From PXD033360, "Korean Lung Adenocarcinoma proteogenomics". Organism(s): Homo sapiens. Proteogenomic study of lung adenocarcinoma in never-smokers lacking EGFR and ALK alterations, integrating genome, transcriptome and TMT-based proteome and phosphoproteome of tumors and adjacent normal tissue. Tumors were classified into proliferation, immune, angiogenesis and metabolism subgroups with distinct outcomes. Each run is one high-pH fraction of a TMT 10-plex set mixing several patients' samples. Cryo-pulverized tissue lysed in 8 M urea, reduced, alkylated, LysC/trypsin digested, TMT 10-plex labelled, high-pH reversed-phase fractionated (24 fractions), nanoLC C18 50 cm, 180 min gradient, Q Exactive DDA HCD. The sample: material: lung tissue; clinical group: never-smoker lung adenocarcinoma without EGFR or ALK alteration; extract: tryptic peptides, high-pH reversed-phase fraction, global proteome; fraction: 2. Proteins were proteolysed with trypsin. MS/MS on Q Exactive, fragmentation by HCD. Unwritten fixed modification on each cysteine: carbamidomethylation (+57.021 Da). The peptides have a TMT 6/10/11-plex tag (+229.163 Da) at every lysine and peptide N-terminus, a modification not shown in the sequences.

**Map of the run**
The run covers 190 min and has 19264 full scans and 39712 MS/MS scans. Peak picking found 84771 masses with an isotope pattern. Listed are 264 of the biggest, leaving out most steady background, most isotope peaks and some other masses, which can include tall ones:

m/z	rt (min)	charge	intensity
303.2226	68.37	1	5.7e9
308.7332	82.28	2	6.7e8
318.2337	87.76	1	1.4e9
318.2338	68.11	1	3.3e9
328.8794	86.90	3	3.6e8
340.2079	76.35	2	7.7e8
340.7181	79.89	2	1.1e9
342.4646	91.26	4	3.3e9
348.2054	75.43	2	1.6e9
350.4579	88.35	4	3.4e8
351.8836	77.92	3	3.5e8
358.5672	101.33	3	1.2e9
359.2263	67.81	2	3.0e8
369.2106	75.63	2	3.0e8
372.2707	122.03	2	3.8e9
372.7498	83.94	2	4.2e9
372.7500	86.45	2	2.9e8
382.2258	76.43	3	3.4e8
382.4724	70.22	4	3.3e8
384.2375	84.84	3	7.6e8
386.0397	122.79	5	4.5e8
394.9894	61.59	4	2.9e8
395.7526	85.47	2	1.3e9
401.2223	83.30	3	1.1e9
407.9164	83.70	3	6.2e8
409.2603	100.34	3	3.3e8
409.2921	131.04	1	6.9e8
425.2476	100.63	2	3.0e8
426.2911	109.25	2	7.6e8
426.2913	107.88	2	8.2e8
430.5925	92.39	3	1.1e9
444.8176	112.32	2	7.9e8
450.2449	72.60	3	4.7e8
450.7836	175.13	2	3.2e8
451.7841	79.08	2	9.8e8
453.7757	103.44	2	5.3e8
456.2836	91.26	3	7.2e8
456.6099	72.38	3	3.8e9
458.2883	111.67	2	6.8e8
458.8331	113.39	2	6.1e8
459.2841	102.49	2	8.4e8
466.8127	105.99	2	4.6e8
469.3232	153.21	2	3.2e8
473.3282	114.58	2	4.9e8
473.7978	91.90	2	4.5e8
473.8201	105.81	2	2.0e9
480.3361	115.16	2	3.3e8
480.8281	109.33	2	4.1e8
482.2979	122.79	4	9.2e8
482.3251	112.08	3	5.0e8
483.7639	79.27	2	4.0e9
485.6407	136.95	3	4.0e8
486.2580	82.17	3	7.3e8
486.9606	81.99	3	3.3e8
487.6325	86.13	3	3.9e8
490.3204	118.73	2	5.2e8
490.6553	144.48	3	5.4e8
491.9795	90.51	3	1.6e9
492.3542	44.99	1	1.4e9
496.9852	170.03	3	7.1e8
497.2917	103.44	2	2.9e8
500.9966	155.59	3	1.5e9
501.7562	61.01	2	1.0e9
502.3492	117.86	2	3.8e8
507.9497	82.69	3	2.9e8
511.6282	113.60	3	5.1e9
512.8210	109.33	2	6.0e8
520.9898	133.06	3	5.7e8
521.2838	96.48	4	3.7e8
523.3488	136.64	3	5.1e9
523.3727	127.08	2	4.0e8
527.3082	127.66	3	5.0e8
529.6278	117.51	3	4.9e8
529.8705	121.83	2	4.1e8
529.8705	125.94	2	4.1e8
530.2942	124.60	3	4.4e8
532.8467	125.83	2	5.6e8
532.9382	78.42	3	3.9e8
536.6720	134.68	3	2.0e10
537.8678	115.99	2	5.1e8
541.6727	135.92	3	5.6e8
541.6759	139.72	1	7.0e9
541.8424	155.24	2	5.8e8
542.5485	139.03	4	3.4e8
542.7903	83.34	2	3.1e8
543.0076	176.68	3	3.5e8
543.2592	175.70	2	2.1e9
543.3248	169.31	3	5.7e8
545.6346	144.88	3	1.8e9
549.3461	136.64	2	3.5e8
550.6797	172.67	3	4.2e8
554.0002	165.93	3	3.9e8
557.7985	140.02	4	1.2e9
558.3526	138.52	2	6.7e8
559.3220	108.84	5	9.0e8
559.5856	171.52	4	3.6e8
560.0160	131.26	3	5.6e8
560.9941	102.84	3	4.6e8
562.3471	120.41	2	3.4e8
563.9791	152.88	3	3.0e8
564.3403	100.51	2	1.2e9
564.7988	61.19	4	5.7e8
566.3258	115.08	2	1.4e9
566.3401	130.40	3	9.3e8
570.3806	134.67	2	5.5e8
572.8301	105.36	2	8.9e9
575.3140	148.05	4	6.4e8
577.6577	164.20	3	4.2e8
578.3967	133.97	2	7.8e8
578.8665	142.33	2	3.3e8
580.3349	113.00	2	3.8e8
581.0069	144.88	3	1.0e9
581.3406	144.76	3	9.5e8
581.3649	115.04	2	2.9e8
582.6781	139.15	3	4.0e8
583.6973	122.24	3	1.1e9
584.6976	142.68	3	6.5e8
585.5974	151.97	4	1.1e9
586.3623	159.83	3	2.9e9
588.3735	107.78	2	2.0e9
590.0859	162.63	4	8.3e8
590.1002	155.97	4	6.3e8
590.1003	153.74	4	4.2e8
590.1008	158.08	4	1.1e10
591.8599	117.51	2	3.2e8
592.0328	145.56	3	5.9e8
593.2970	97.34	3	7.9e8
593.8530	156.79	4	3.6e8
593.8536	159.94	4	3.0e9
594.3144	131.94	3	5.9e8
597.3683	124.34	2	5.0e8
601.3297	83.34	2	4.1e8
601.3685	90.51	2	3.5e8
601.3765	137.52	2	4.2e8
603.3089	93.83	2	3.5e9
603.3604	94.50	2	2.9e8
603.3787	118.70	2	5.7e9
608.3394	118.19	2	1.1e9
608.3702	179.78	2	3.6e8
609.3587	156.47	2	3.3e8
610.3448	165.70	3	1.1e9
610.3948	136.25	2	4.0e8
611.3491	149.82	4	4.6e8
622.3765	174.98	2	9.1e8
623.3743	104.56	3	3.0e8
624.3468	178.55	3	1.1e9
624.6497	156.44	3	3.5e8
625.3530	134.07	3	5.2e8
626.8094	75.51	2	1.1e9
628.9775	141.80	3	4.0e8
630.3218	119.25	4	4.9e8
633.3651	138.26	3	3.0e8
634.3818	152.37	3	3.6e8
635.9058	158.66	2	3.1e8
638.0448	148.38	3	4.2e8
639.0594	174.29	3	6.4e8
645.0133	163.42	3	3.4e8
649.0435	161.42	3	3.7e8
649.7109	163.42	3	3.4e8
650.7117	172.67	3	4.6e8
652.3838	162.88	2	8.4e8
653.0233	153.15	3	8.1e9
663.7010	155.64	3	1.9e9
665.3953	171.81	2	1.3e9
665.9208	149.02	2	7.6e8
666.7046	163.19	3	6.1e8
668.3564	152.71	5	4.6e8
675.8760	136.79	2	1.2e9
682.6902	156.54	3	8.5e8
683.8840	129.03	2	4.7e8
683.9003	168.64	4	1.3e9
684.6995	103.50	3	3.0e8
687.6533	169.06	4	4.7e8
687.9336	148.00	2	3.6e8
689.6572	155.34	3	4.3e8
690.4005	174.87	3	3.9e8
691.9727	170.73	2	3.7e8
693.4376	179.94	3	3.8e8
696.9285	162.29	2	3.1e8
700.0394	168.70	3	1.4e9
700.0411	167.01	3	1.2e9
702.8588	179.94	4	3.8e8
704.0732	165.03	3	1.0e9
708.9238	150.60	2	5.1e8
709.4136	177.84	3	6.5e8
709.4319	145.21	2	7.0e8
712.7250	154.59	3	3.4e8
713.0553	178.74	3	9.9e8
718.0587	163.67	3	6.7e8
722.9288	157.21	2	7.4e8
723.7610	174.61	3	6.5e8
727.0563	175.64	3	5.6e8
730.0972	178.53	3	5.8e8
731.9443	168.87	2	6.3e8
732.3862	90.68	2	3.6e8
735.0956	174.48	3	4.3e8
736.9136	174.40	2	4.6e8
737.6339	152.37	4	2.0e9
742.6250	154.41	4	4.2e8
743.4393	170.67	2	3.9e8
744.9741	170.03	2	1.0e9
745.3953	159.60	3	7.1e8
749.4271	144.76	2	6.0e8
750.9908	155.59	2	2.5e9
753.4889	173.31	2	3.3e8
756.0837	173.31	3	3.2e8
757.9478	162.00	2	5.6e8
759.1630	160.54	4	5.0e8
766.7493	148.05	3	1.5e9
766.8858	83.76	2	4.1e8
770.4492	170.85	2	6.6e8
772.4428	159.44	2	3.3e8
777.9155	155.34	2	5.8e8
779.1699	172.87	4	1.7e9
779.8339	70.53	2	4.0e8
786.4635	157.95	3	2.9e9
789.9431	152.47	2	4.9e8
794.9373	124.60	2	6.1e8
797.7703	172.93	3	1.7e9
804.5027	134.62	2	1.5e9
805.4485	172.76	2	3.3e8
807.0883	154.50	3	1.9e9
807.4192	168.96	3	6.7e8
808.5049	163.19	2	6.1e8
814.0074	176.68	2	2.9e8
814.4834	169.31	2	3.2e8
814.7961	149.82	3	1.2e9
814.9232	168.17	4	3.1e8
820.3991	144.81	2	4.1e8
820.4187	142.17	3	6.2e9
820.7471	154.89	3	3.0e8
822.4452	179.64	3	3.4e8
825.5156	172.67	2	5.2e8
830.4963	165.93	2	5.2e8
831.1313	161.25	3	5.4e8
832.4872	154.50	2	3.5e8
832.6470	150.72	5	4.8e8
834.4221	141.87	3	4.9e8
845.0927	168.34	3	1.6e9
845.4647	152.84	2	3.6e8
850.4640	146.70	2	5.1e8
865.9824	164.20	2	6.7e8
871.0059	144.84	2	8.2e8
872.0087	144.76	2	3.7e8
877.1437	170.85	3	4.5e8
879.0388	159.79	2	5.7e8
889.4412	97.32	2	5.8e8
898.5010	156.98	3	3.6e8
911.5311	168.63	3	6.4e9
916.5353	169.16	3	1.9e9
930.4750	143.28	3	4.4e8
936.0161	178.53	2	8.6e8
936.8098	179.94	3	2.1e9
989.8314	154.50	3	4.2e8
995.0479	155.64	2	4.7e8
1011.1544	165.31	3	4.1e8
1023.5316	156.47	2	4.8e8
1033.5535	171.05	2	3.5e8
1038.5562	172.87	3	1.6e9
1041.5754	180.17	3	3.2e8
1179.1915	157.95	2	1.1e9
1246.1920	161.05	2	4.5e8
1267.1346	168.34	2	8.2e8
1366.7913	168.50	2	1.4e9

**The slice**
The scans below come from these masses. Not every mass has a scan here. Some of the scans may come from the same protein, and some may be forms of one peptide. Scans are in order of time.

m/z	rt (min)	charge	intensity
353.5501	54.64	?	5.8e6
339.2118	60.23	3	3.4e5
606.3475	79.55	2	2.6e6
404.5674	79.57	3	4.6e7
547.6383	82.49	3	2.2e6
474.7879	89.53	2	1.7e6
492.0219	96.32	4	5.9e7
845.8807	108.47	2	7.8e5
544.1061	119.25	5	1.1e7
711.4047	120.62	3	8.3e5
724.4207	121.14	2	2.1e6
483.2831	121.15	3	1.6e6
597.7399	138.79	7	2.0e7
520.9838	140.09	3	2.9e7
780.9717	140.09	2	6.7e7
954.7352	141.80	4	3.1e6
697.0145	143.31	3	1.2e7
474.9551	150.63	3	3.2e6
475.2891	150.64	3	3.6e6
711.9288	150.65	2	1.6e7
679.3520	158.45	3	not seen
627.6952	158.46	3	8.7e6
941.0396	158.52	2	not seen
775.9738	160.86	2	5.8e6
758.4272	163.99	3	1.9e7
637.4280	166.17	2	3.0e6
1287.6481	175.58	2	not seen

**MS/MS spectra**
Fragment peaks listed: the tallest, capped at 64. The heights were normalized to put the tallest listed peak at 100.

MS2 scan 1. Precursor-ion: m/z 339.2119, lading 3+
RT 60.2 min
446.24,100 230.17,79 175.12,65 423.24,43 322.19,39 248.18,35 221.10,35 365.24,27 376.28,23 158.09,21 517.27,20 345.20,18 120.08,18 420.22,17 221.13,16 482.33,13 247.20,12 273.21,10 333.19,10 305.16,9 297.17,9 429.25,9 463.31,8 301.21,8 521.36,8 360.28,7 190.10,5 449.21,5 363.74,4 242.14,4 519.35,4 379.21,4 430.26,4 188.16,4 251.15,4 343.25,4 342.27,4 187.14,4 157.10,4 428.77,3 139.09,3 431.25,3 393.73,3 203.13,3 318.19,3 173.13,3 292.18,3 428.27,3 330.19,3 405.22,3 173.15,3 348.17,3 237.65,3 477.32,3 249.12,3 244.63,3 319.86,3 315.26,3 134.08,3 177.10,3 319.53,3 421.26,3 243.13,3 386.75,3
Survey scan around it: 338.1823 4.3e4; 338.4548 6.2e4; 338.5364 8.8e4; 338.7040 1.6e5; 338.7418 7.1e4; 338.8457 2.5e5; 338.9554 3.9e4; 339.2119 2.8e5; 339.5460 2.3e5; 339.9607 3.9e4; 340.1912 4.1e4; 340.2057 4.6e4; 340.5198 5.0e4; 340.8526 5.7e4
Peak identities: 175.12: y1 +R | 333.19: y3 +AS | 420.22: y4 +S | 517.27: y5 +P | 343.25: b1 +L | 421.26: b6^2 | 158.09: y1-NH3 | 482.33: b2-NH3 | 315.26: a1 | 230.17: tag ion
Best candidate: LRPSASR
Estimated probability: 50%
Runners-up: LRGLGDR - 20%
Protein: Protein PEAK3 (PEAK3, Q6ZS72), if the peptide is right

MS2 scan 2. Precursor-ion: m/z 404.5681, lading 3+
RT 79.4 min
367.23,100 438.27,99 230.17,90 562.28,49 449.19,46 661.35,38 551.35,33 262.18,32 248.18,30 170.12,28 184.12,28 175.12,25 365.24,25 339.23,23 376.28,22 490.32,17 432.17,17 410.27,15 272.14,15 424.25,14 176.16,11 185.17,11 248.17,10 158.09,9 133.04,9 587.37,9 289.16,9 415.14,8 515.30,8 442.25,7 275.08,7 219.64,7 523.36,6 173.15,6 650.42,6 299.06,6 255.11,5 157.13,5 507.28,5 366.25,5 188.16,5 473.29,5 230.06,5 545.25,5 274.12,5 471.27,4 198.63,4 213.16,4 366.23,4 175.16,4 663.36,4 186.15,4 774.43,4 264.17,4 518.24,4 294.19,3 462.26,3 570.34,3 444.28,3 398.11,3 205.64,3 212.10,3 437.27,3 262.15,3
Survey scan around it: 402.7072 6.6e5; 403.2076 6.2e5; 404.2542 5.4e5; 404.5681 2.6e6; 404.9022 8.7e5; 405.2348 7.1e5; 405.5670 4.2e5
Peak identities: 175.12: y1 +R | 289.16: y2 +N | 449.19: y3 +C | 562.28: y4 +I | 661.35: y5 +V | 774.43: y6 +I | 367.23: b1 +H | 184.12: b1^2 | 438.27: b2 +A | 219.64: b2^2 | 551.35: b3 +I | 650.42: b4 +V | 158.09: y1-NH3 | 272.14: y2-NH3 | 432.17: y3-NH3 | 545.25: y4-NH3 | 339.23: a1 | 410.27: a2 | 523.36: a3 | 185.17: IV-CO internal | 213.16: IV internal | 274.12: IC internal | 275.08: CN internal | 133.04: imm(C(cam)) | 230.17: tag ion
Best candidate: HAIVICNR
Estimated probability: 99%
Protein: Coatomer subunit alpha (COPA, P53621)

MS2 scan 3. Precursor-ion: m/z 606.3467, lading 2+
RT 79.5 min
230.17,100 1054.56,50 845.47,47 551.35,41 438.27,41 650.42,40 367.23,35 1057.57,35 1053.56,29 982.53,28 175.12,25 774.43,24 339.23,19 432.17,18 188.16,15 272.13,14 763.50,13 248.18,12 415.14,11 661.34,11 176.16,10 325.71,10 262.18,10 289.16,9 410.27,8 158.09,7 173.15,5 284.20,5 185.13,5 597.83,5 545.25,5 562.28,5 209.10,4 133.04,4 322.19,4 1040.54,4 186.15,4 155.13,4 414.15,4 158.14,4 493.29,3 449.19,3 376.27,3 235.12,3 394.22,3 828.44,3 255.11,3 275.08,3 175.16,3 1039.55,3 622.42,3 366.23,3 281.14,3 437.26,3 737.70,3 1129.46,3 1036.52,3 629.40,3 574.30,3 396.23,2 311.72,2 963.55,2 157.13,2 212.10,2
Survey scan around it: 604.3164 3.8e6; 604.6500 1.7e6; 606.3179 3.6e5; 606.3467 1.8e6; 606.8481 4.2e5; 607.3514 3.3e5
Same neutral mass as scan 2, at another charge and at about the same time. Shared peaks include that scan's b3, b4, y1, y2, y3, y4, y5 and y6.
Peak identities: 175.12: y1 +R | 289.16: y2 +N | 449.19: y3 +C | 562.28: y4 +I | 661.34: y5 +V | 774.43: y6 +I | 845.47: y7 +A | 367.23: b1 +H | 438.27: b2 +A | 551.35: b3 +I | 650.42: b4 +V | 325.71: b4^2 | 763.50: b5 +I | 158.09: y1-NH3 | 272.13: y2-NH3 | 432.17: y3-NH3 | 545.25: y4-NH3 | 828.44: y7-NH3 | 339.23: a1 | 410.27: a2 | 622.42: a4 | 597.83: precursor-NH3^2 | 157.13: AI-CO internal | 185.13: AI internal | 275.08: CN internal | 284.20: AIV internal | 133.04: imm(C(cam)) | 230.17: tag ion
Best candidate: HAIVICNR
Estimated probability: 99%
Protein: Coatomer subunit alpha (COPA, P53621)

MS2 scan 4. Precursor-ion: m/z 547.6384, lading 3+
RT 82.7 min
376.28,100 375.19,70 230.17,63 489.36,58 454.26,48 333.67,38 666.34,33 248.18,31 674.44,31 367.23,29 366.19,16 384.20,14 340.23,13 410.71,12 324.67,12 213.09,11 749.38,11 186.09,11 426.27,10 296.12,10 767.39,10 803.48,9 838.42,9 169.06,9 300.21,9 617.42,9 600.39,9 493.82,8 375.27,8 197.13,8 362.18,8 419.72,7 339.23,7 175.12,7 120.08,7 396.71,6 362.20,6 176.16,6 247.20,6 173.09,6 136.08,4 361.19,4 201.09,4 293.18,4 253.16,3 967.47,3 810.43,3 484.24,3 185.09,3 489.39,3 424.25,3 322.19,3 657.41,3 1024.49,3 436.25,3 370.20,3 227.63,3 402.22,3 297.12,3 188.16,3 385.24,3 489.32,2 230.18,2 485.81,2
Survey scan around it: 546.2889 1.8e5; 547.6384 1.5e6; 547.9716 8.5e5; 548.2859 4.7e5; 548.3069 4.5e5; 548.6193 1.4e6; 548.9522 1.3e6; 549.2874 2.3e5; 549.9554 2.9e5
Peak identities: 376.28: y1 +K | 489.36: y2 +L | 617.42: y3 +Q | 674.44: y4 +G | 803.48: y5 +E | 367.23: b1 +H | 454.26: b2 +S | 227.63: b2^2 | 666.34: b4 +PD | 333.67: b4^2 | 767.39: b5 +T | 384.20: b5^2 | 838.42: b6 +A | 419.72: b6^2 | 967.47: b7 +E | 484.24: b7^2 | 1024.49: b8 +G | 600.39: y3-NH3 | 657.41: y4-NH3 | 436.25: b2-H2O | 324.67: b4-H2O^2 | 749.38: b5-H2O | 375.19: b5-H2O^2 | 410.71: b6-H2O^2 | 339.23: a1 | 426.27: a2 | 810.43: a6 | 173.09: TA internal | 185.09: SP internal | 186.09: GQ internal | 201.09: AE internal | 213.09: PD internal | 230.17: tag ion
Best candidate: HSPDTAEGQLK
Estimated probability: 99%
Protein: Rapamycin-insensitive companion of mTOR (RICTOR, Q6R327)

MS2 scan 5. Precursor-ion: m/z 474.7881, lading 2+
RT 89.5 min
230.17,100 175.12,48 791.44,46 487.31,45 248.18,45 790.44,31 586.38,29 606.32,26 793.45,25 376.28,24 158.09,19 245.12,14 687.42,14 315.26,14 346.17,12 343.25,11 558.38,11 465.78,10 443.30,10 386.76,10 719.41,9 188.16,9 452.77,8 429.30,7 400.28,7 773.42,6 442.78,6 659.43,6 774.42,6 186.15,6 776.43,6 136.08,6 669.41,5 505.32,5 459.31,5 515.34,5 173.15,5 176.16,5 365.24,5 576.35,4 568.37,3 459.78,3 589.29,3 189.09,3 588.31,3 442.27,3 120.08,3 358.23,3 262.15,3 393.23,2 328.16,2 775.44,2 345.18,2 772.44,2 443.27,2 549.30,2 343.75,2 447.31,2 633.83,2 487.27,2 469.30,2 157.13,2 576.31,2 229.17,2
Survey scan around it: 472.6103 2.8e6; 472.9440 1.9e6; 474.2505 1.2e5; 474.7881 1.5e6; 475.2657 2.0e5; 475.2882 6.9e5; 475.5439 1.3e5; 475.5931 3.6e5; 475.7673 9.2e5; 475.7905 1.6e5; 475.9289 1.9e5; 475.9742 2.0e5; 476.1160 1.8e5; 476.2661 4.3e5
Peak identities: 175.12: y1 +R | 262.15: y2 +S | 549.30: y5 +SVT | 606.32: y6 +G | 343.25: b1 +I | 400.28: b2 +G | 487.31: b3 +S | 586.38: b4 +V | 687.42: b5 +T | 158.09: y1-NH3 | 245.12: y2-NH3 | 346.17: y3-NH3 | 588.31: y6-H2O | 589.29: y6-NH3 | 469.30: b3-H2O | 568.37: b4-H2O | 669.41: b5-H2O | 315.26: a1 | 459.31: a3 | 558.38: a4 | 659.43: a5 | 465.78: precursor-H2O^2 | 345.18: GSVT internal | 230.17: tag ion
Best candidate: IGSVTSR
Estimated probability: 98%
Protein: Plakophilin-4 (PKP4, Q99569)

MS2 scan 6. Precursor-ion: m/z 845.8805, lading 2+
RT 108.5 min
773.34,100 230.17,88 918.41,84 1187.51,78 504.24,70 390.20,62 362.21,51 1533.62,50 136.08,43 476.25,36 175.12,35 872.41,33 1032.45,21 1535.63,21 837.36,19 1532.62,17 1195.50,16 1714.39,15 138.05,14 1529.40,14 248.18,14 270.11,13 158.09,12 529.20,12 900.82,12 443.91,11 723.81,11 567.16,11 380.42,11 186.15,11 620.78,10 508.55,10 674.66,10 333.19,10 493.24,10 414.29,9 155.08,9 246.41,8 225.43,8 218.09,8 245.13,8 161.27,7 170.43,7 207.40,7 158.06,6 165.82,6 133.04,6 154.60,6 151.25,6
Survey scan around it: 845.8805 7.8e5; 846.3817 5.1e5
Peak identities: 175.12: y1 +R | 333.19: y3 +AS | 918.41: y7 | 1187.51: y10 +PGD | 390.20: b1 +C | 504.24: b2 +N | 773.34: b5 +PGD | 872.41: b6 +V | 1032.45: b7 +C | 1195.50: b8 +Y | 158.09: y1-NH3 | 245.13: y2-NH3 | 362.21: a1 | 476.25: a2 | 837.36: precursor-NH3^2 | 155.08: PG internal | 270.11: PGD internal | 529.20: PGDVC internal | 133.04: imm(C(cam)) | 136.08: imm(Y) | 230.17: tag ion
Best candidate: CNPGDVCYYASR
Estimated probability: 99%
Protein: Collagen alpha-2(IV) chain (COL4A2, P08572)

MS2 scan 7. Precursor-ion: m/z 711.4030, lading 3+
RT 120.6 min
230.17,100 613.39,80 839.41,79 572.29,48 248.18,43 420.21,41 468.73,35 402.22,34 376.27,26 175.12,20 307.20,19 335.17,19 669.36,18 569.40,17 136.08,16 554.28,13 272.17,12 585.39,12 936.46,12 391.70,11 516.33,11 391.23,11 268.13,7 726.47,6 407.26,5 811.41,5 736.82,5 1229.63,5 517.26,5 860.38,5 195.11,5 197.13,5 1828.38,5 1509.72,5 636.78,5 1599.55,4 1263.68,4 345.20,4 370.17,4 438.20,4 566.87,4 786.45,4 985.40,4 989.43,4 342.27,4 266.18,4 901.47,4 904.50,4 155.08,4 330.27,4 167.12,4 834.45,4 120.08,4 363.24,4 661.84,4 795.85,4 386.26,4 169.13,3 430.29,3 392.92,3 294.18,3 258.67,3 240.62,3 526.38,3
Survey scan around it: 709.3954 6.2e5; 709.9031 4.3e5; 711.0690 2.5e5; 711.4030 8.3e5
Peak identities: 376.27: y1 +K | 402.22: b2 +GD | 572.29: b4 +P[Oxidation]G | 839.41: b7 +PP[Oxidation]G | 936.46: b8 +P | 1229.63: b11 +PPV | 516.33: y3-CH4SO | 613.39: y4-CH4SO | 726.47: y5-CH4SO | 554.28: b4-H2O | 811.41: a7 | 268.13: P[Oxidation]GP internal | 294.18: PPV internal | 391.23: PPPV internal | 407.26: PPVI internal | 438.20: P[Oxidation]GPP[Oxidation]G internal | 230.17: tag ion
Best candidate: GDP[Oxidation]GPP[Oxidation]GPPPVILPGM[Oxidation]K
Estimated probability: 20%
Runners-up: GDP[Oxidation]GPP[Oxidation]GPPPVILP[Oxidation]GMK - 20%
Protein: Collagen alpha-2(IV) chain (COL4A2, P08572), if the peptide is right

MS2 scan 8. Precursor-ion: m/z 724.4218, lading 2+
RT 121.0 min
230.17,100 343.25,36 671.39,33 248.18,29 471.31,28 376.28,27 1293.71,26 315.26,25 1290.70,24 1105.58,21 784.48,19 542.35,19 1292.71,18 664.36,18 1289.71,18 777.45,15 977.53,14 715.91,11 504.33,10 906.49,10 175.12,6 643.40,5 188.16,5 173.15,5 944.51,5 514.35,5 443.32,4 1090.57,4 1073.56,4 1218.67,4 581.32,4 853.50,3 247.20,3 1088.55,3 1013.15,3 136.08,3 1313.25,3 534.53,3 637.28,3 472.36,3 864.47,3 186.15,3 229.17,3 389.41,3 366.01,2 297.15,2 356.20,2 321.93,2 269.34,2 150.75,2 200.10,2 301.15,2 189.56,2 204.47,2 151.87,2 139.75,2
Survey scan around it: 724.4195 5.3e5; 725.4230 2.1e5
Peak identities: 376.28: y1 +K | 504.33: y2 +Q | 664.36: y3 +C | 777.45: y4 +L | 906.49: y5 +E | 977.53: y6 +A | 1105.58: y7 +Q | 343.25: b1 +L | 471.31: b2 +Q | 542.35: b3 +A | 671.39: b4 +E | 784.48: b5 +L | 944.51: b6 +C | 1088.55: y7-NH3 | 315.26: a1 | 443.32: a2 | 514.35: a3 | 643.40: a4 | 715.91: precursor-NH3^2 | 200.10: QA internal | 230.17: tag ion
Best candidate: LQAELCQK
Estimated probability: 99%
Protein: Solute carrier organic anion transporter family member 2A1 (SLCO2A1, Q92959)

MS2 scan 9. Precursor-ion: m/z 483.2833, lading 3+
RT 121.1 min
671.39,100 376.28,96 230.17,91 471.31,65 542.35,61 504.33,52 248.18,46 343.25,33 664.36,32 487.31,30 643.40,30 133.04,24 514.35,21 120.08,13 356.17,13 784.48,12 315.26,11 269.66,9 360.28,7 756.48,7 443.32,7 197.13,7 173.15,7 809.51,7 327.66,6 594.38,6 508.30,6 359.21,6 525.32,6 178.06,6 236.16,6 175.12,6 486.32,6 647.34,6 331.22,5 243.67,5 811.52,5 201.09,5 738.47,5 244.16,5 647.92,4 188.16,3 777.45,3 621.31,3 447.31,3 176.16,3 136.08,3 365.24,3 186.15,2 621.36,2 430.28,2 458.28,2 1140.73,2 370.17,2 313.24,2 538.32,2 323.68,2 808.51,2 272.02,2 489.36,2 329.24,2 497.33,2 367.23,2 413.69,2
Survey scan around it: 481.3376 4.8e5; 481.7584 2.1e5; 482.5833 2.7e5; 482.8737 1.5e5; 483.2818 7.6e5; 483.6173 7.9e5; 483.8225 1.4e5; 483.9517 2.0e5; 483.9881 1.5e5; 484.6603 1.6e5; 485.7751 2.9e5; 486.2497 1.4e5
The same neutral mass as scan 8, at another charge and at about the same time. Shared peaks include scan 8's b2, b3, b4, b5, y1, y2, y3 and y4.
Peak identities: 376.28: y1 +K | 504.33: y2 +Q | 664.36: y3 +C | 777.45: y4 +L | 343.25: b1 +L | 471.31: b2 +Q | 542.35: b3 +A | 671.39: b4 +E | 784.48: b5 +L | 486.32: y2-H2O | 487.31: y2-NH3 | 244.16: y2-NH3^2 | 647.34: y3-NH3 | 525.32: b3-NH3 | 315.26: a1 | 443.32: a2 | 514.35: a3 | 643.40: a4 | 756.48: a5 | 201.09: AE internal | 133.04: imm(C(cam)) | 230.17: tag ion
Best candidate: LQAELCQK
Estimated probability: 99%
Protein: Solute carrier organic anion transporter family member 2A1 (SLCO2A1, Q92959)

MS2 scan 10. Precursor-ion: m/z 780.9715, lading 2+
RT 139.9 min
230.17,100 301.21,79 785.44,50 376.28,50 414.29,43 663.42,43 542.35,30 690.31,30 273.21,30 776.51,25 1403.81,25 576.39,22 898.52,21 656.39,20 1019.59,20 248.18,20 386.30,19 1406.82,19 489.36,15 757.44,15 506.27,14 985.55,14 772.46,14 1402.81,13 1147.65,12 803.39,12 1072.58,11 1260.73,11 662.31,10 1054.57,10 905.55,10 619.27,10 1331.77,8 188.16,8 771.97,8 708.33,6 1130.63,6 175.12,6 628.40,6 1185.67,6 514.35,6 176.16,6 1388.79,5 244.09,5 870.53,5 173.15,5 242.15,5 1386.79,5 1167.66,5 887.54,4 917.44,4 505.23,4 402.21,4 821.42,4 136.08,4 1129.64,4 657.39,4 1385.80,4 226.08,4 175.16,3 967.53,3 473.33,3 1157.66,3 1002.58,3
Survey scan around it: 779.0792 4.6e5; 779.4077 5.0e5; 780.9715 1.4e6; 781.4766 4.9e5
Peak identities: 376.28: y1 +K | 489.36: y2 +L | 576.39: y3 +S | 663.42: y4 +S | 776.51: y5 +I | 905.55: y6 +E | 1019.59: y7 +N | 1147.65: y8 +Q | 1260.73: y9 +I | 301.21: b1 +A | 414.29: b2 +I | 542.35: b3 +Q | 656.39: b4 +N | 785.44: b5 +E | 898.52: b6 +I | 985.55: b7 +S | 1072.58: b8 +S | 1185.67: b9 +L | 887.54: y6-H2O | 1129.64: y8-H2O | 1130.63: y8-NH3 | 967.53: b7-H2O | 1054.57: b8-H2O | 1167.66: b9-H2O | 273.21: a1 | 386.30: a2 | 514.35: a3 | 628.40: a4 | 757.44: a5 | 870.53: a6 | 771.97: precursor-H2O^2 | 772.46: precursor-NH3^2 | 226.08: NE-H2O internal | 242.15: IQ internal | 244.09: NE internal | 230.17: tag ion
Best candidate: AIQNEISSLK
Estimated probability: 99%
Protein: Isoform 8 of Plectin (PLEC, Q15149-8)

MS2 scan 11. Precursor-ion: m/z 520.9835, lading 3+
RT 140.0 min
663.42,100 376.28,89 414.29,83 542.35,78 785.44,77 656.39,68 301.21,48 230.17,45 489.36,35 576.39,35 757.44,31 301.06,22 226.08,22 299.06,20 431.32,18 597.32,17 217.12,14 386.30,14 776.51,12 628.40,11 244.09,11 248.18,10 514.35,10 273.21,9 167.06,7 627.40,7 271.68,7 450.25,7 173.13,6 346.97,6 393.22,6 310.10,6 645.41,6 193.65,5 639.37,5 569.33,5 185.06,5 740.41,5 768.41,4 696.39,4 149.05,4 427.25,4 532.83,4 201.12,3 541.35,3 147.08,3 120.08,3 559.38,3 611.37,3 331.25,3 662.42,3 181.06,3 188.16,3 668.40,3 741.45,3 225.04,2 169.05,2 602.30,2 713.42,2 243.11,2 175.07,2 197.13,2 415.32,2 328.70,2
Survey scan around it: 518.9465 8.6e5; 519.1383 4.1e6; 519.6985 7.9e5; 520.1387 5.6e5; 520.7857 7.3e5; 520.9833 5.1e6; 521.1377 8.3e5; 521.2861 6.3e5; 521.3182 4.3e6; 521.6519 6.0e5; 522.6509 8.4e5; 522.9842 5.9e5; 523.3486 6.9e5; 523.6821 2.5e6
The same neutral mass as scan 10, in a different charge state and at about the same time. Shared peaks include scan 10's b3, b4, b5, y1, y2, y3, y4 and y5.
Peak identities: 376.28: y1 +K | 489.36: y2 +L | 576.39: y3 +S | 663.42: y4 +S | 776.51: y5 +I | 301.21: b1 +A | 414.29: b2 +I | 542.35: b3 +Q | 656.39: b4 +N | 785.44: b5 +E | 645.41: y4-H2O | 639.37: b4-NH3 | 768.41: b5-NH3 | 273.21: a1 | 386.30: a2 | 514.35: a3 | 628.40: a4 | 757.44: a5 | 147.08: SS-CO internal | 173.13: IS-CO internal | 175.07: SS internal | 201.12: IS internal | 226.08: NE-H2O internal | 243.11: QN internal | 244.09: NE internal | 230.17: tag ion
Best candidate: AIQNEISSLK
Estimated probability: 99%
Protein: Isoform 8 of Plectin (PLEC, Q15149-8)

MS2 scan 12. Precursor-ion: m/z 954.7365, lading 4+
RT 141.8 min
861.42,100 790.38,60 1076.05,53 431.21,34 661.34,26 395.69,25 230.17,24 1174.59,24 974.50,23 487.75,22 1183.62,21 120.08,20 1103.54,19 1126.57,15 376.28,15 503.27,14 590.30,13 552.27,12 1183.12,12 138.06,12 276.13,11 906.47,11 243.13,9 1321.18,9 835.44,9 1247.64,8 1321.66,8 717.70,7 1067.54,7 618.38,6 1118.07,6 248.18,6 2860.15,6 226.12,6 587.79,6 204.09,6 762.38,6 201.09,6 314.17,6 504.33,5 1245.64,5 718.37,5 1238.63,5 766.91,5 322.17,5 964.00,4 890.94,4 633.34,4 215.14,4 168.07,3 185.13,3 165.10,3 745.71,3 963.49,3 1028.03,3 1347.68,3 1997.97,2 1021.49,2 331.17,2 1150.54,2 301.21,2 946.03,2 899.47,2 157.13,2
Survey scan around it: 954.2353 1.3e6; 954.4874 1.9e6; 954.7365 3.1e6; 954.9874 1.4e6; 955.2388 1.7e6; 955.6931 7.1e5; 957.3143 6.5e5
Peak identities: 376.28: y1 +K | 504.33: y2 +Q | 618.38: y3 +N | 906.47: y5 +CQ | 1021.49: y6 +D | 1150.54: y7 +E | 766.91: y10^2 +LIR | 835.44: y11^2 +H | 899.47: y12^2 +Q | 963.49: y13^2 +Q | 1076.05: y15^2 +PQ | 717.70: y15^3 | 1126.57: y16^2 +T | 1183.12: y17^2 +L | 301.21: b1 +A | 503.27: b3 +SD | 590.30: b4 +S | 661.34: b5 +A | 790.38: b6 +E | 861.42: b7 +A | 974.50: b8 +I | 1103.54: b9 +E | 1174.59: b10 +A | 1321.66: b11 +F | 1067.54: y15-NH3^2 | 1118.07: y16-NH3^2 | 1238.63: y18-NH3^2 | 1347.68: y20-NH3^2 | 1245.64: b21-H2O^2 | 633.34: a5 | 762.38: a6 | 157.13: AI-CO internal | 185.13: AI internal | 201.09: AE internal | 215.14: LT internal | 226.12: PQ internal | 243.13: IE internal | 276.13: FQ internal | 314.17: EAI internal | 120.08: imm(F) | 230.17: tag ion | 964.00: y13^2 M+1 | 1183.62: y17^2 M+1
Best candidate: ASDSAEAIEAFQLTPQQQHLIREDCQNQK isolated at M+2
Estimated probability: 75%
Runners-up: ASDSAEAIEAFQ[Deamidated]LTPQQQHLIREDCQNQK isolated at M+1 - 25%
Protein: E3 ubiquitin-protein ligase UHRF2 (UHRF2, Q96PU4)

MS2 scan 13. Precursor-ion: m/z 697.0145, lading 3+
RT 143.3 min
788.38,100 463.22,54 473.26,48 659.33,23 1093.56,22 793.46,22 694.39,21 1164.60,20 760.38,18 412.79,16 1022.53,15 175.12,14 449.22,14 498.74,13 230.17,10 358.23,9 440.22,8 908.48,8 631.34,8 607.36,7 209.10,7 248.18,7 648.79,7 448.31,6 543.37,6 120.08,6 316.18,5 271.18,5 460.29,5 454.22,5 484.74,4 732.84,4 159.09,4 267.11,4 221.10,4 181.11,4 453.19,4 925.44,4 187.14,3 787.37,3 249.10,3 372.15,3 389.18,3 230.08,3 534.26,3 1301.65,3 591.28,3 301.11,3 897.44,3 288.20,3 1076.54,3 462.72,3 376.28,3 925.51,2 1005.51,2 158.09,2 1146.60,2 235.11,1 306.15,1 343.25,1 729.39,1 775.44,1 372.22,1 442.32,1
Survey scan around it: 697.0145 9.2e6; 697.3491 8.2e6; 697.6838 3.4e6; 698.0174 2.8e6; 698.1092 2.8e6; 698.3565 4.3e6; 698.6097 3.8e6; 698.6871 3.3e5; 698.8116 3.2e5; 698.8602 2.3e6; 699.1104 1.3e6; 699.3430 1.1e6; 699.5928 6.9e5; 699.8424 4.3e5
Peak identities: 175.12: y1 +R | 288.20: y2 +I | 460.29: y4 +AT | 607.36: y5 +F | 694.39: y6 +S | 793.46: y7 +V | 908.48: y8 +D | 1022.53: y9 +N | 1093.56: y10 +A | 1164.60: y11 +A | 1301.65: y12 +H | 358.23: b1 +Q | 473.26: b2 +D | 659.33: b3 +W | 788.38: b4 +E | 925.44: b5 +H | 463.22: b5^2 | 498.74: b6^2 +A | 534.26: b7^2 +A | 591.28: b8^2 +N | 648.79: b9^2 +D | 158.09: y1-NH3 | 271.18: y2-NH3 | 372.22: y3-NH3 | 775.44: y7-H2O | 1005.51: y9-NH3 | 1076.54: y10-NH3 | 1146.60: y11-H2O | 454.22: b5-H2O^2 | 732.84: b11-H2O^2 | 631.34: a3 | 760.38: a4 | 897.44: a5 | 181.11: HA-CO internal | 209.10: HA internal | 230.08: ND internal | 235.11: SF internal | 249.10: EH-H2O internal | 267.11: EH internal | 301.11: AND internal | 306.15: SFA internal | 372.15: AAND internal | 453.19: WEH internal | 120.08: imm(F) | 159.09: imm(W) | 230.17: tag ion
Best candidate: QDWEHAANDVSFATIR
Estimated probability: 99%
Protein: Signal transducer and activator of transcription 1-alpha/beta (STAT1, P42224)

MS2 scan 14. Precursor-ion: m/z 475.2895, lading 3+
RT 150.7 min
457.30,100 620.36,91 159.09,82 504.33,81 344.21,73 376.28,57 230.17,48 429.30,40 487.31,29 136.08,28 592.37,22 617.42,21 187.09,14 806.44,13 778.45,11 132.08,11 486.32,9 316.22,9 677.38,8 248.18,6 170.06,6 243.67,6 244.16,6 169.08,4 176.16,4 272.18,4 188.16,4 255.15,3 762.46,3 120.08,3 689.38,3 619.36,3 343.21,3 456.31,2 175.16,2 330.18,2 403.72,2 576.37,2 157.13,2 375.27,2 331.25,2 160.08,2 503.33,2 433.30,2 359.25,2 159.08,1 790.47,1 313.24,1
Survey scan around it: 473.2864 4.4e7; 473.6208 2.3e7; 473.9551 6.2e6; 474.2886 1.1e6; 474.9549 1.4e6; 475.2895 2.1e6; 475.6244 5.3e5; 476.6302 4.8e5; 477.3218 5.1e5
Peak identities: 376.28: y1 +K | 504.33: y2 +Q | 617.42: y3 +I | 344.21: b1 +N | 457.30: b2 +L | 620.36: b3 +Y | 806.44: b4 +W | 359.25: y1-NH3 | 486.32: y2-H2O | 487.31: y2-NH3 | 244.16: y2-NH3^2 | 316.22: a1 | 429.30: a2 | 592.37: a3 | 778.45: a4 | 136.08: imm(Y) | 159.09: imm(W) | 230.17: tag ion
Best candidate: NLYWIQK isolated at M+1
Estimated probability: 99%
Protein: N-acetyltaurine hydrolase (PTER, Q96BW5)

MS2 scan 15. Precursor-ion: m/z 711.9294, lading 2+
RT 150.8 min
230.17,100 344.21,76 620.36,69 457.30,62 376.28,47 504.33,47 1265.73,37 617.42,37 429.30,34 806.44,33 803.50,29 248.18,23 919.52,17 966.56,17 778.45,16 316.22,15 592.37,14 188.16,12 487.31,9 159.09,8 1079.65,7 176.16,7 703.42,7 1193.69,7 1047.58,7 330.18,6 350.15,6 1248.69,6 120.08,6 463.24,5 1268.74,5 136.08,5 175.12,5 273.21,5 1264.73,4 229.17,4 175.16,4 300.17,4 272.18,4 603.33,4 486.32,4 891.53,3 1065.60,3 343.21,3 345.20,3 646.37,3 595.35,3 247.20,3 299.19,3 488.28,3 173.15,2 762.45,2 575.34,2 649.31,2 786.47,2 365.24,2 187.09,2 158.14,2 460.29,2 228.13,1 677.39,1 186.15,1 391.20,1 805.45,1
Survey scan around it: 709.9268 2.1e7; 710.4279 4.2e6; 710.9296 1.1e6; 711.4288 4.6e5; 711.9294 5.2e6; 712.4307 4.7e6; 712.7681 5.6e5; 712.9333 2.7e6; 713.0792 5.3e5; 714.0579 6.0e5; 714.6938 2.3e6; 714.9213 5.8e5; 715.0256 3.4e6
Peak identities: 376.28: y1 +K | 504.33: y2 +Q | 617.42: y3 +I | 803.50: y4 +W | 966.56: y5 +Y | 1079.65: y6 +L | 344.21: b1 +N | 457.30: b2 +L | 620.36: b3 +Y | 806.44: b4 +W | 919.52: b5 +I | 1047.58: b6 +Q | 486.32: y2-H2O | 487.31: y2-NH3 | 786.47: y4-NH3 | 603.33: b3-NH3 | 316.22: a1 | 429.30: a2 | 592.37: a3 | 778.45: a4 | 891.53: a5 | 703.42: precursor-NH3^2 | 272.18: WI-CO internal | 300.17: WI internal | 350.15: YW internal | 463.24: LYW internal | 136.08: imm(Y) | 159.09: imm(W) | 230.17: tag ion
Best candidate: NLYWIQK
Estimated probability: 99%
Protein: N-acetyltaurine hydrolase (PTER, Q96BW5)

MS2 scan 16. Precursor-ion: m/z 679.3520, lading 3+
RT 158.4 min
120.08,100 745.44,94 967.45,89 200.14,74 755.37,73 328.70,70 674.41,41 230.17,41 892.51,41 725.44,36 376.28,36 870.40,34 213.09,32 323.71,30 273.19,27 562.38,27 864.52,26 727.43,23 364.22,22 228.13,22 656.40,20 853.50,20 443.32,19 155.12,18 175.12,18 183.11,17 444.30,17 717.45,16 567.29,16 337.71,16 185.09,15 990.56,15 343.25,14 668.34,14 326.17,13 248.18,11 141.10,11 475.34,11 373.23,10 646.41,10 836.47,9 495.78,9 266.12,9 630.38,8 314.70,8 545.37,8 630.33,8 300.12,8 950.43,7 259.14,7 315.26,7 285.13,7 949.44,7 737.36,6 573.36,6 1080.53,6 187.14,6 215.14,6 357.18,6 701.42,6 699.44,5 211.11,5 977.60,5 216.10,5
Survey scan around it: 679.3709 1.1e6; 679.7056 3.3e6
Peak identities: 175.12: y1 +R | 567.29: y5 | 668.34: y6 +T | 755.37: y7 +S | 870.40: y8 +D | 967.45: y9 +P | 1080.53: y10 +L | 343.25: b1 +L | 259.14: y2-NH3 | 737.36: y7-H2O | 949.44: y9-H2O | 950.43: y9-NH3 | 573.36: b3-CH4SO | 674.41: b4-CH4SO | 745.44: b5-CH4SO | 892.51: b6-CH4SO | 315.26: a1 | 300.12: PDS internal | 326.17: LPD internal | 120.08: imm(F) | 230.17: tag ion
Best candidate: LM[Oxidation]FTAFLPDSTGSFTR
Estimated probability: 99%
Protein: Nuclear factor NF-kappa-B p105 subunit (NFKB1, P19838)

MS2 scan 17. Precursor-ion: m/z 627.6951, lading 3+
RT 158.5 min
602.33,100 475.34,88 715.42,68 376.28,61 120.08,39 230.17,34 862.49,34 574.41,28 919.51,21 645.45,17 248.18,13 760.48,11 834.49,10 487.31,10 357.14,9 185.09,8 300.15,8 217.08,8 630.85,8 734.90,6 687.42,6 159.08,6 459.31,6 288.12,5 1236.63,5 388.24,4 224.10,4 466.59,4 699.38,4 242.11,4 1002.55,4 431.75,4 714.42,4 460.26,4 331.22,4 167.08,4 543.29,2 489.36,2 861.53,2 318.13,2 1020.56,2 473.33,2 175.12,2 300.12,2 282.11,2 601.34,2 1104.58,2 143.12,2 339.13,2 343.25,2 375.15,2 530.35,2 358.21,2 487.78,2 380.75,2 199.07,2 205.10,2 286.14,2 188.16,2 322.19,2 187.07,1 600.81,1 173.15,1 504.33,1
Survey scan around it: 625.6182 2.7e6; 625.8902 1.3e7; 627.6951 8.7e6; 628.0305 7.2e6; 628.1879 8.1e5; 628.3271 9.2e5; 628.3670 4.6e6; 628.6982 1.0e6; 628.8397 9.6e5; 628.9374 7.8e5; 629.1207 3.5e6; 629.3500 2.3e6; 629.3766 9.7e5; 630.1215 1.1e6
Peak identities: 376.28: y1 +K | 475.34: y2 +V | 574.41: y3 +V | 645.45: y4 +A | 760.48: y5 +D | 861.53: y6 +T | 331.22: b1 +T | 388.24: b2 +G | 487.31: b3 +V | 602.33: b4 +D | 715.42: b5 +L | 862.49: b6 +F | 919.51: b7 +G | 1020.56: b8 +T | 1236.63: b10 +TD | 1002.55: b8-H2O | 459.31: a3 | 687.42: a5 | 834.49: a6 | 159.08: GT internal | 187.07: DA internal | 199.07: TD-H2O internal | 205.10: FG internal | 217.08: TD internal | 286.14: DAV internal | 288.12: TDA internal | 300.12: TTD-H2O internal | 318.13: TTD internal | 375.15: GTTD internal | 120.08: imm(F) | 230.17: tag ion
Best candidate: TGVDLFGTTDAVVK
Estimated probability: 99%
Protein: Coatomer subunit alpha (COPA, P53621)

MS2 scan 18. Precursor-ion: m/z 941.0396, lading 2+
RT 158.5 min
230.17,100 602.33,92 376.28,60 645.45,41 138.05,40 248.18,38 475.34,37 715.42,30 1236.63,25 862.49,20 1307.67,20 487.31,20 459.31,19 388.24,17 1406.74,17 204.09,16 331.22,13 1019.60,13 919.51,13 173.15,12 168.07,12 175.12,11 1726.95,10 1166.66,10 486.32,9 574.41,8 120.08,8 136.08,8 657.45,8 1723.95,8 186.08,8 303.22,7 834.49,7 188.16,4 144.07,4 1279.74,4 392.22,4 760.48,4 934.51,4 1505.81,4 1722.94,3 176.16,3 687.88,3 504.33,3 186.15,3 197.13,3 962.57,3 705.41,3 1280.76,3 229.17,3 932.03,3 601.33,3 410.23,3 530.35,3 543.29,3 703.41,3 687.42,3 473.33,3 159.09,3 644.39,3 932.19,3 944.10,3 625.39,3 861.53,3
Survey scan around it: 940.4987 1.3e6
The same neutral mass as scan 17, at another charge and at about the same time. Recurring here: that scan's b7, b10, y1, y2, y3, y4, y5 and y6.
Peak identities: 376.28: y1 +K | 475.34: y2 +V | 574.41: y3 +V | 645.45: y4 +A | 760.48: y5 +D | 861.53: y6 +T | 962.57: y7 +T | 1019.60: y8 +G | 1166.66: y9 +F | 1279.74: y10 +L | 331.22: b1 +T | 388.24: b2 +G | 487.31: b3 +V | 602.33: b4 +D | 715.42: b5 +L | 862.49: b6 +F | 919.51: b7 +G | 1236.63: b10 +TTD | 1307.67: b11 +A | 1406.74: b12 +V | 1505.81: b13 +V | 303.22: a1 | 459.31: a3 | 687.42: a5 | 834.49: a6 | 932.03: precursor-H2O^2 | 120.08: imm(F) | 230.17: tag ion
Best candidate: TGVDLFGTTDAVVK
Estimated probability: 99%
Protein: Coatomer subunit alpha (COPA, P53621)

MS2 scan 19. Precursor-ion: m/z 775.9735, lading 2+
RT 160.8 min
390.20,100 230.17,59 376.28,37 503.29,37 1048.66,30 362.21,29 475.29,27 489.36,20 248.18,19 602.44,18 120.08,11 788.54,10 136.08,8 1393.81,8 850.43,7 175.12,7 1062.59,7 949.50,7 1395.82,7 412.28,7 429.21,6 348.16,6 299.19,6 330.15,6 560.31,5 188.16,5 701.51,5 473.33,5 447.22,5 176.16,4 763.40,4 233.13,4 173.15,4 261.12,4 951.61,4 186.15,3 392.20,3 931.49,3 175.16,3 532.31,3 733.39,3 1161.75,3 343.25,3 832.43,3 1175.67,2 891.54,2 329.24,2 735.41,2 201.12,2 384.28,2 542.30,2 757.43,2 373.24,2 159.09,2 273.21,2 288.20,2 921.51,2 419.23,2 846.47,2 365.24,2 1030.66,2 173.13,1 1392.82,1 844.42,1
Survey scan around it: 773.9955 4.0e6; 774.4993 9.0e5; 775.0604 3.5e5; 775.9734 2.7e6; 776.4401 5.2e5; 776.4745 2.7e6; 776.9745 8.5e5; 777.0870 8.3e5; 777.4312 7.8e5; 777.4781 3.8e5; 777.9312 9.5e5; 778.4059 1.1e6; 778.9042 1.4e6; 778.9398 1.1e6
Peak identities: 376.28: y1 +K | 489.36: y2 +L | 602.44: y3 +L | 701.51: y4 +V | 788.54: y5 +S | 951.61: y6 +Y | 1048.66: y7 +P | 1161.75: y8 +I | 390.20: b1 +C | 503.29: b2 +I | 763.40: b4 +PY | 850.43: b5 +S | 949.50: b6 +V | 1062.59: b7 +L | 1175.67: b8 +L | 1030.66: y7-H2O | 832.43: b5-H2O | 931.49: b6-H2O | 362.21: a1 | 475.29: a2 | 735.41: a4 | 921.51: a6 | 233.13: PY-CO internal | 261.12: PY internal | 330.15: PYS-H2O internal | 348.16: PYS internal | 447.22: PYSV internal | 560.31: PYSVL internal | 136.08: imm(Y) | 230.17: tag ion
Best candidate: CIPYSVLLK
Estimated probability: 99%
Protein: COP9 signalosome complex subunit 7b (COPS7B, Q9H9Q2)

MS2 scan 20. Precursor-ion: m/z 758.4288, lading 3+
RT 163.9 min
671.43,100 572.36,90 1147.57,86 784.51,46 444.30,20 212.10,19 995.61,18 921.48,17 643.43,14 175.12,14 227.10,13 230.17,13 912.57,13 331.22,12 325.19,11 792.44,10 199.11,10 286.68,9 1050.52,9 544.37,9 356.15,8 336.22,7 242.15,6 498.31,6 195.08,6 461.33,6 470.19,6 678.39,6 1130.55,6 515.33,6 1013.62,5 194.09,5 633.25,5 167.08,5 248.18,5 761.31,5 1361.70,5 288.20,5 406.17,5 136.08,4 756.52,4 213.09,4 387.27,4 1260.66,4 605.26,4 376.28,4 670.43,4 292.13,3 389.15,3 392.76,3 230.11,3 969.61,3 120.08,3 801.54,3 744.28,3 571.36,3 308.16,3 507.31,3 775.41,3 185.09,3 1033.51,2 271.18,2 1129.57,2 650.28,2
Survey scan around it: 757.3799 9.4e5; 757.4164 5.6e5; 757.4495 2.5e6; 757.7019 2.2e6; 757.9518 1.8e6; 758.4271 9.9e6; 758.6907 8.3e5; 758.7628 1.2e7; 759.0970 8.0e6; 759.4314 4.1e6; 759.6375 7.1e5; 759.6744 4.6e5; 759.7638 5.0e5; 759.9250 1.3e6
Peak identities: 175.12: y1 +R | 288.20: y2 +L | 387.27: y3 +V | 515.33: y4 +Q | 678.39: y5 +Y | 792.44: y6 +N | 921.48: y7 +E | 1050.52: y8 +E | 1147.57: y9 +P | 1260.66: y10 +L | 1361.70: y11 +T | 331.22: b1 +T | 444.30: b2 +L | 572.36: b3 +Q | 671.43: b4 +V | 784.51: b5 +L | 912.57: b6 +Q | 1013.62: b7 +T | 271.18: y2-NH3 | 498.31: y4-NH3 | 775.41: y6-NH3 | 1129.57: y9-H2O | 1130.55: y9-NH3 | 995.61: b7-H2O | 544.37: a3 | 643.43: a4 | 756.52: a5 | 199.11: PE-CO internal | 212.10: QT-H2O internal | 227.10: PE internal | 230.11: QT internal | 242.15: LQ internal | 292.13: YQ internal | 356.15: PEE internal | 406.17: NYQ internal | 470.19: PEEN internal | 633.25: PEENY internal | 761.31: PEENYQ internal | 136.08: imm(Y) | 230.17: tag ion
Best candidate: TLQVLQTLPEENYQVLR
Estimated probability: 99%
Protein: Rho GTPase-activating protein 1 (ARHGAP1, Q07960)

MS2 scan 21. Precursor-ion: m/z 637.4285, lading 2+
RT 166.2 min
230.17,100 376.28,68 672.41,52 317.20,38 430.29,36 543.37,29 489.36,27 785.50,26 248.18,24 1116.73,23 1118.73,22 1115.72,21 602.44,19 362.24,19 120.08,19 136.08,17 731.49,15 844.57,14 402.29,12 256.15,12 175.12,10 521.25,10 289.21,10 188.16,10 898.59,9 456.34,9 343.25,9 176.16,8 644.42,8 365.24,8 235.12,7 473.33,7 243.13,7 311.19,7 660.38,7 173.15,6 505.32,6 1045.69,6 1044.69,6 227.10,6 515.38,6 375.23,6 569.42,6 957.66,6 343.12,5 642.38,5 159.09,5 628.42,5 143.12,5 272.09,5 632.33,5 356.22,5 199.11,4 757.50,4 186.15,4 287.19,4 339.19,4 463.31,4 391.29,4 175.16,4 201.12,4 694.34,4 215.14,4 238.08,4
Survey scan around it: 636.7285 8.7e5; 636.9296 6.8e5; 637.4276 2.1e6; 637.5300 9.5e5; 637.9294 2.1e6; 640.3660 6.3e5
Peak identities: 376.28: y1 +K | 489.36: y2 +I | 602.44: y3 +L | 731.49: y4 +E | 844.57: y5 +L | 957.66: y6 +I | 317.20: b1 +S | 430.29: b2 +I | 543.37: b3 +L | 672.41: b4 +E | 785.50: b5 +L | 898.59: b6 +I | 289.21: a1 | 402.29: a2 | 515.38: a3 | 644.42: a4 | 757.50: a5 | 628.42: precursor-H2O^2 | 215.14: LE-CO internal | 243.13: LE internal | 356.22: ILE internal | 230.17: tag ion
Best candidate: SILELIK
Estimated probability: 70%
Runners-up: SLLELIK - 25%
Protein: Signal transducer and activator of transcription 1-alpha/beta (STAT1, P42224) (or a close relative)

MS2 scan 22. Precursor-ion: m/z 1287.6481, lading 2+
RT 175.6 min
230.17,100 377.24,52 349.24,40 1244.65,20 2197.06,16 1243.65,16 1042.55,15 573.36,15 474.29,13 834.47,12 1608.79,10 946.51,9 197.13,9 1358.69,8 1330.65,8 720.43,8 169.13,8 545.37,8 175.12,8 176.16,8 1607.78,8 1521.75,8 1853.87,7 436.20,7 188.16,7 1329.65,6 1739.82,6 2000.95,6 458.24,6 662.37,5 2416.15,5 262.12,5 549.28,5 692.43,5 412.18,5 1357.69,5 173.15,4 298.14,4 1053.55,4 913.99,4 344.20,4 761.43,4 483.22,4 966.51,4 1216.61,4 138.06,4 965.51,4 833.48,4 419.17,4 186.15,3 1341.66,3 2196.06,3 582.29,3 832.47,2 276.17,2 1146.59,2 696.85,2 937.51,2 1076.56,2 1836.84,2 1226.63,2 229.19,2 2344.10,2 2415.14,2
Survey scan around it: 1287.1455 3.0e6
Peak identities: 175.12: y1 +R | 276.17: y2 +T | 436.20: y3 +C | 549.28: y4 +L | 662.37: y5 +L | 761.43: y6 +V | 832.47: y7 +A | 946.51: y8 +N | 1146.59: y10 +AE | 1243.65: y11 +P | 1521.75: y13 +YN[Deamidated] | 1608.79: y14 +S | 1739.82: y15 +M | 1853.87: y16 +N | 2197.06: y19 +PVF | 377.24: b1 +F | 474.29: b2 +P | 573.36: b3 +V | 720.43: b4 +F | 834.47: b5 +N | 965.51: b6 +M | 419.17: y3-NH3 | 1226.63: y11-NH3 | 1836.84: y16-NH3 | 349.24: a1 | 545.37: a3 | 692.43: a4 | 937.51: a6 | 169.13: PV-CO internal | 197.13: PV internal | 262.12: FN internal | 298.14: PAE internal | 344.20: PVF internal | 412.18: PAEN internal | 458.24: PVFN internal | 483.22: PAENA internal | 582.29: PAENAV internal | 230.17: tag ion | 833.48: y7 M+1 | 966.51: b6 M+1 | 1244.65: y11 M+1
Best candidate: FPVFNMSYN[Deamidated]PAENAVLLCTR isolated at M+1
Estimated probability: 85%
Runners-up: FPVFNMSYNPAENAVLLCTR isolated at M+2 - 5%
Protein: Coatomer subunit alpha (COPA, P53621)

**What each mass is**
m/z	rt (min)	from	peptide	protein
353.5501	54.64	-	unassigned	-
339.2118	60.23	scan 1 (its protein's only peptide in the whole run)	LRPSASR (only a guess)	PEAK3, if the peptide is right (rests on one peptide)
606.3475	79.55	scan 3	HAIVICNR	COPA
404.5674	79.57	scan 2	HAIVICNR	COPA
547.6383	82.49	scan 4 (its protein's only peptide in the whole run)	HSPDTAEGQLK	RICTOR (rests on one peptide)
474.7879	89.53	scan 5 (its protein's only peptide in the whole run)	IGSVTSR	PKP4 (rests on one peptide)
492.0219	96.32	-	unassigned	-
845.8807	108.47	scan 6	CNPGDVCYYASR	COL4A2
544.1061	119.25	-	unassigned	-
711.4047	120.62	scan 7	GDP[Oxidation]GPP[Oxidation]GPPPVILPGM[Oxidation]K (only a guess)	COL4A2, if the peptide is right
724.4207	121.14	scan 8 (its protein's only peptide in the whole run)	LQAELCQK	SLCO2A1 (rests on one peptide)
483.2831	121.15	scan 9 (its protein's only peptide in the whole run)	LQAELCQK	SLCO2A1 (rests on one peptide)
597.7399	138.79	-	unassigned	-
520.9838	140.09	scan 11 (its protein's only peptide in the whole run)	AIQNEISSLK	PLEC (rests on one peptide)
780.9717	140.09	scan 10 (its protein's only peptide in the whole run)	AIQNEISSLK	PLEC (rests on one peptide)
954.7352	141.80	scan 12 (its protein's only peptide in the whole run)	ASDSAEAIEAFQLTPQQQHLIREDCQNQK isolated at M+2 (uncertain)	UHRF2 (rests on one peptide)
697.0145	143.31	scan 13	QDWEHAANDVSFATIR	STAT1
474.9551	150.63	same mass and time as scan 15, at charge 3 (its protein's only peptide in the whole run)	NLYWIQK	PTER (rests on one peptide)
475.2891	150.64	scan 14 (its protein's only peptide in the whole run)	NLYWIQK isolated at M+1	PTER (rests on one peptide)
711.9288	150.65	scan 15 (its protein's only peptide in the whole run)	NLYWIQK	PTER (rests on one peptide)
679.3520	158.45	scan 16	LM[Oxidation]FTAFLPDSTGSFTR	NFKB1
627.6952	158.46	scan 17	TGVDLFGTTDAVVK	COPA
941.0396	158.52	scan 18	TGVDLFGTTDAVVK	COPA
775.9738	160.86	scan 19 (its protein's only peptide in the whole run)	CIPYSVLLK	COPS7B (rests on one peptide)
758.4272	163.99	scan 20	TLQVLQTLPEENYQVLR	ARHGAP1
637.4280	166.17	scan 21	SILELIK (I or L uncertain)	STAT1 (or a close relative)
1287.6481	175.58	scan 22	FPVFNMSYN[Deamidated]PAENAVLLCTR isolated at M+1	COPA

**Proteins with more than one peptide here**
- Scans 2, 3, 17, 18 and 22: 3 peptides of Coatomer subunit alpha (COPA, P53621). These scans cover residues 185-198, 363-382 and 509-516 of its 1224 residues.
- Scans 13 and 21: 2 peptides of Signal transducer and activator of transcription 1-alpha/beta (STAT1, P42224). These scans cover residues 41-56 and 560-566 of its 750 residues. 1 of the peptides could also come from a close relative.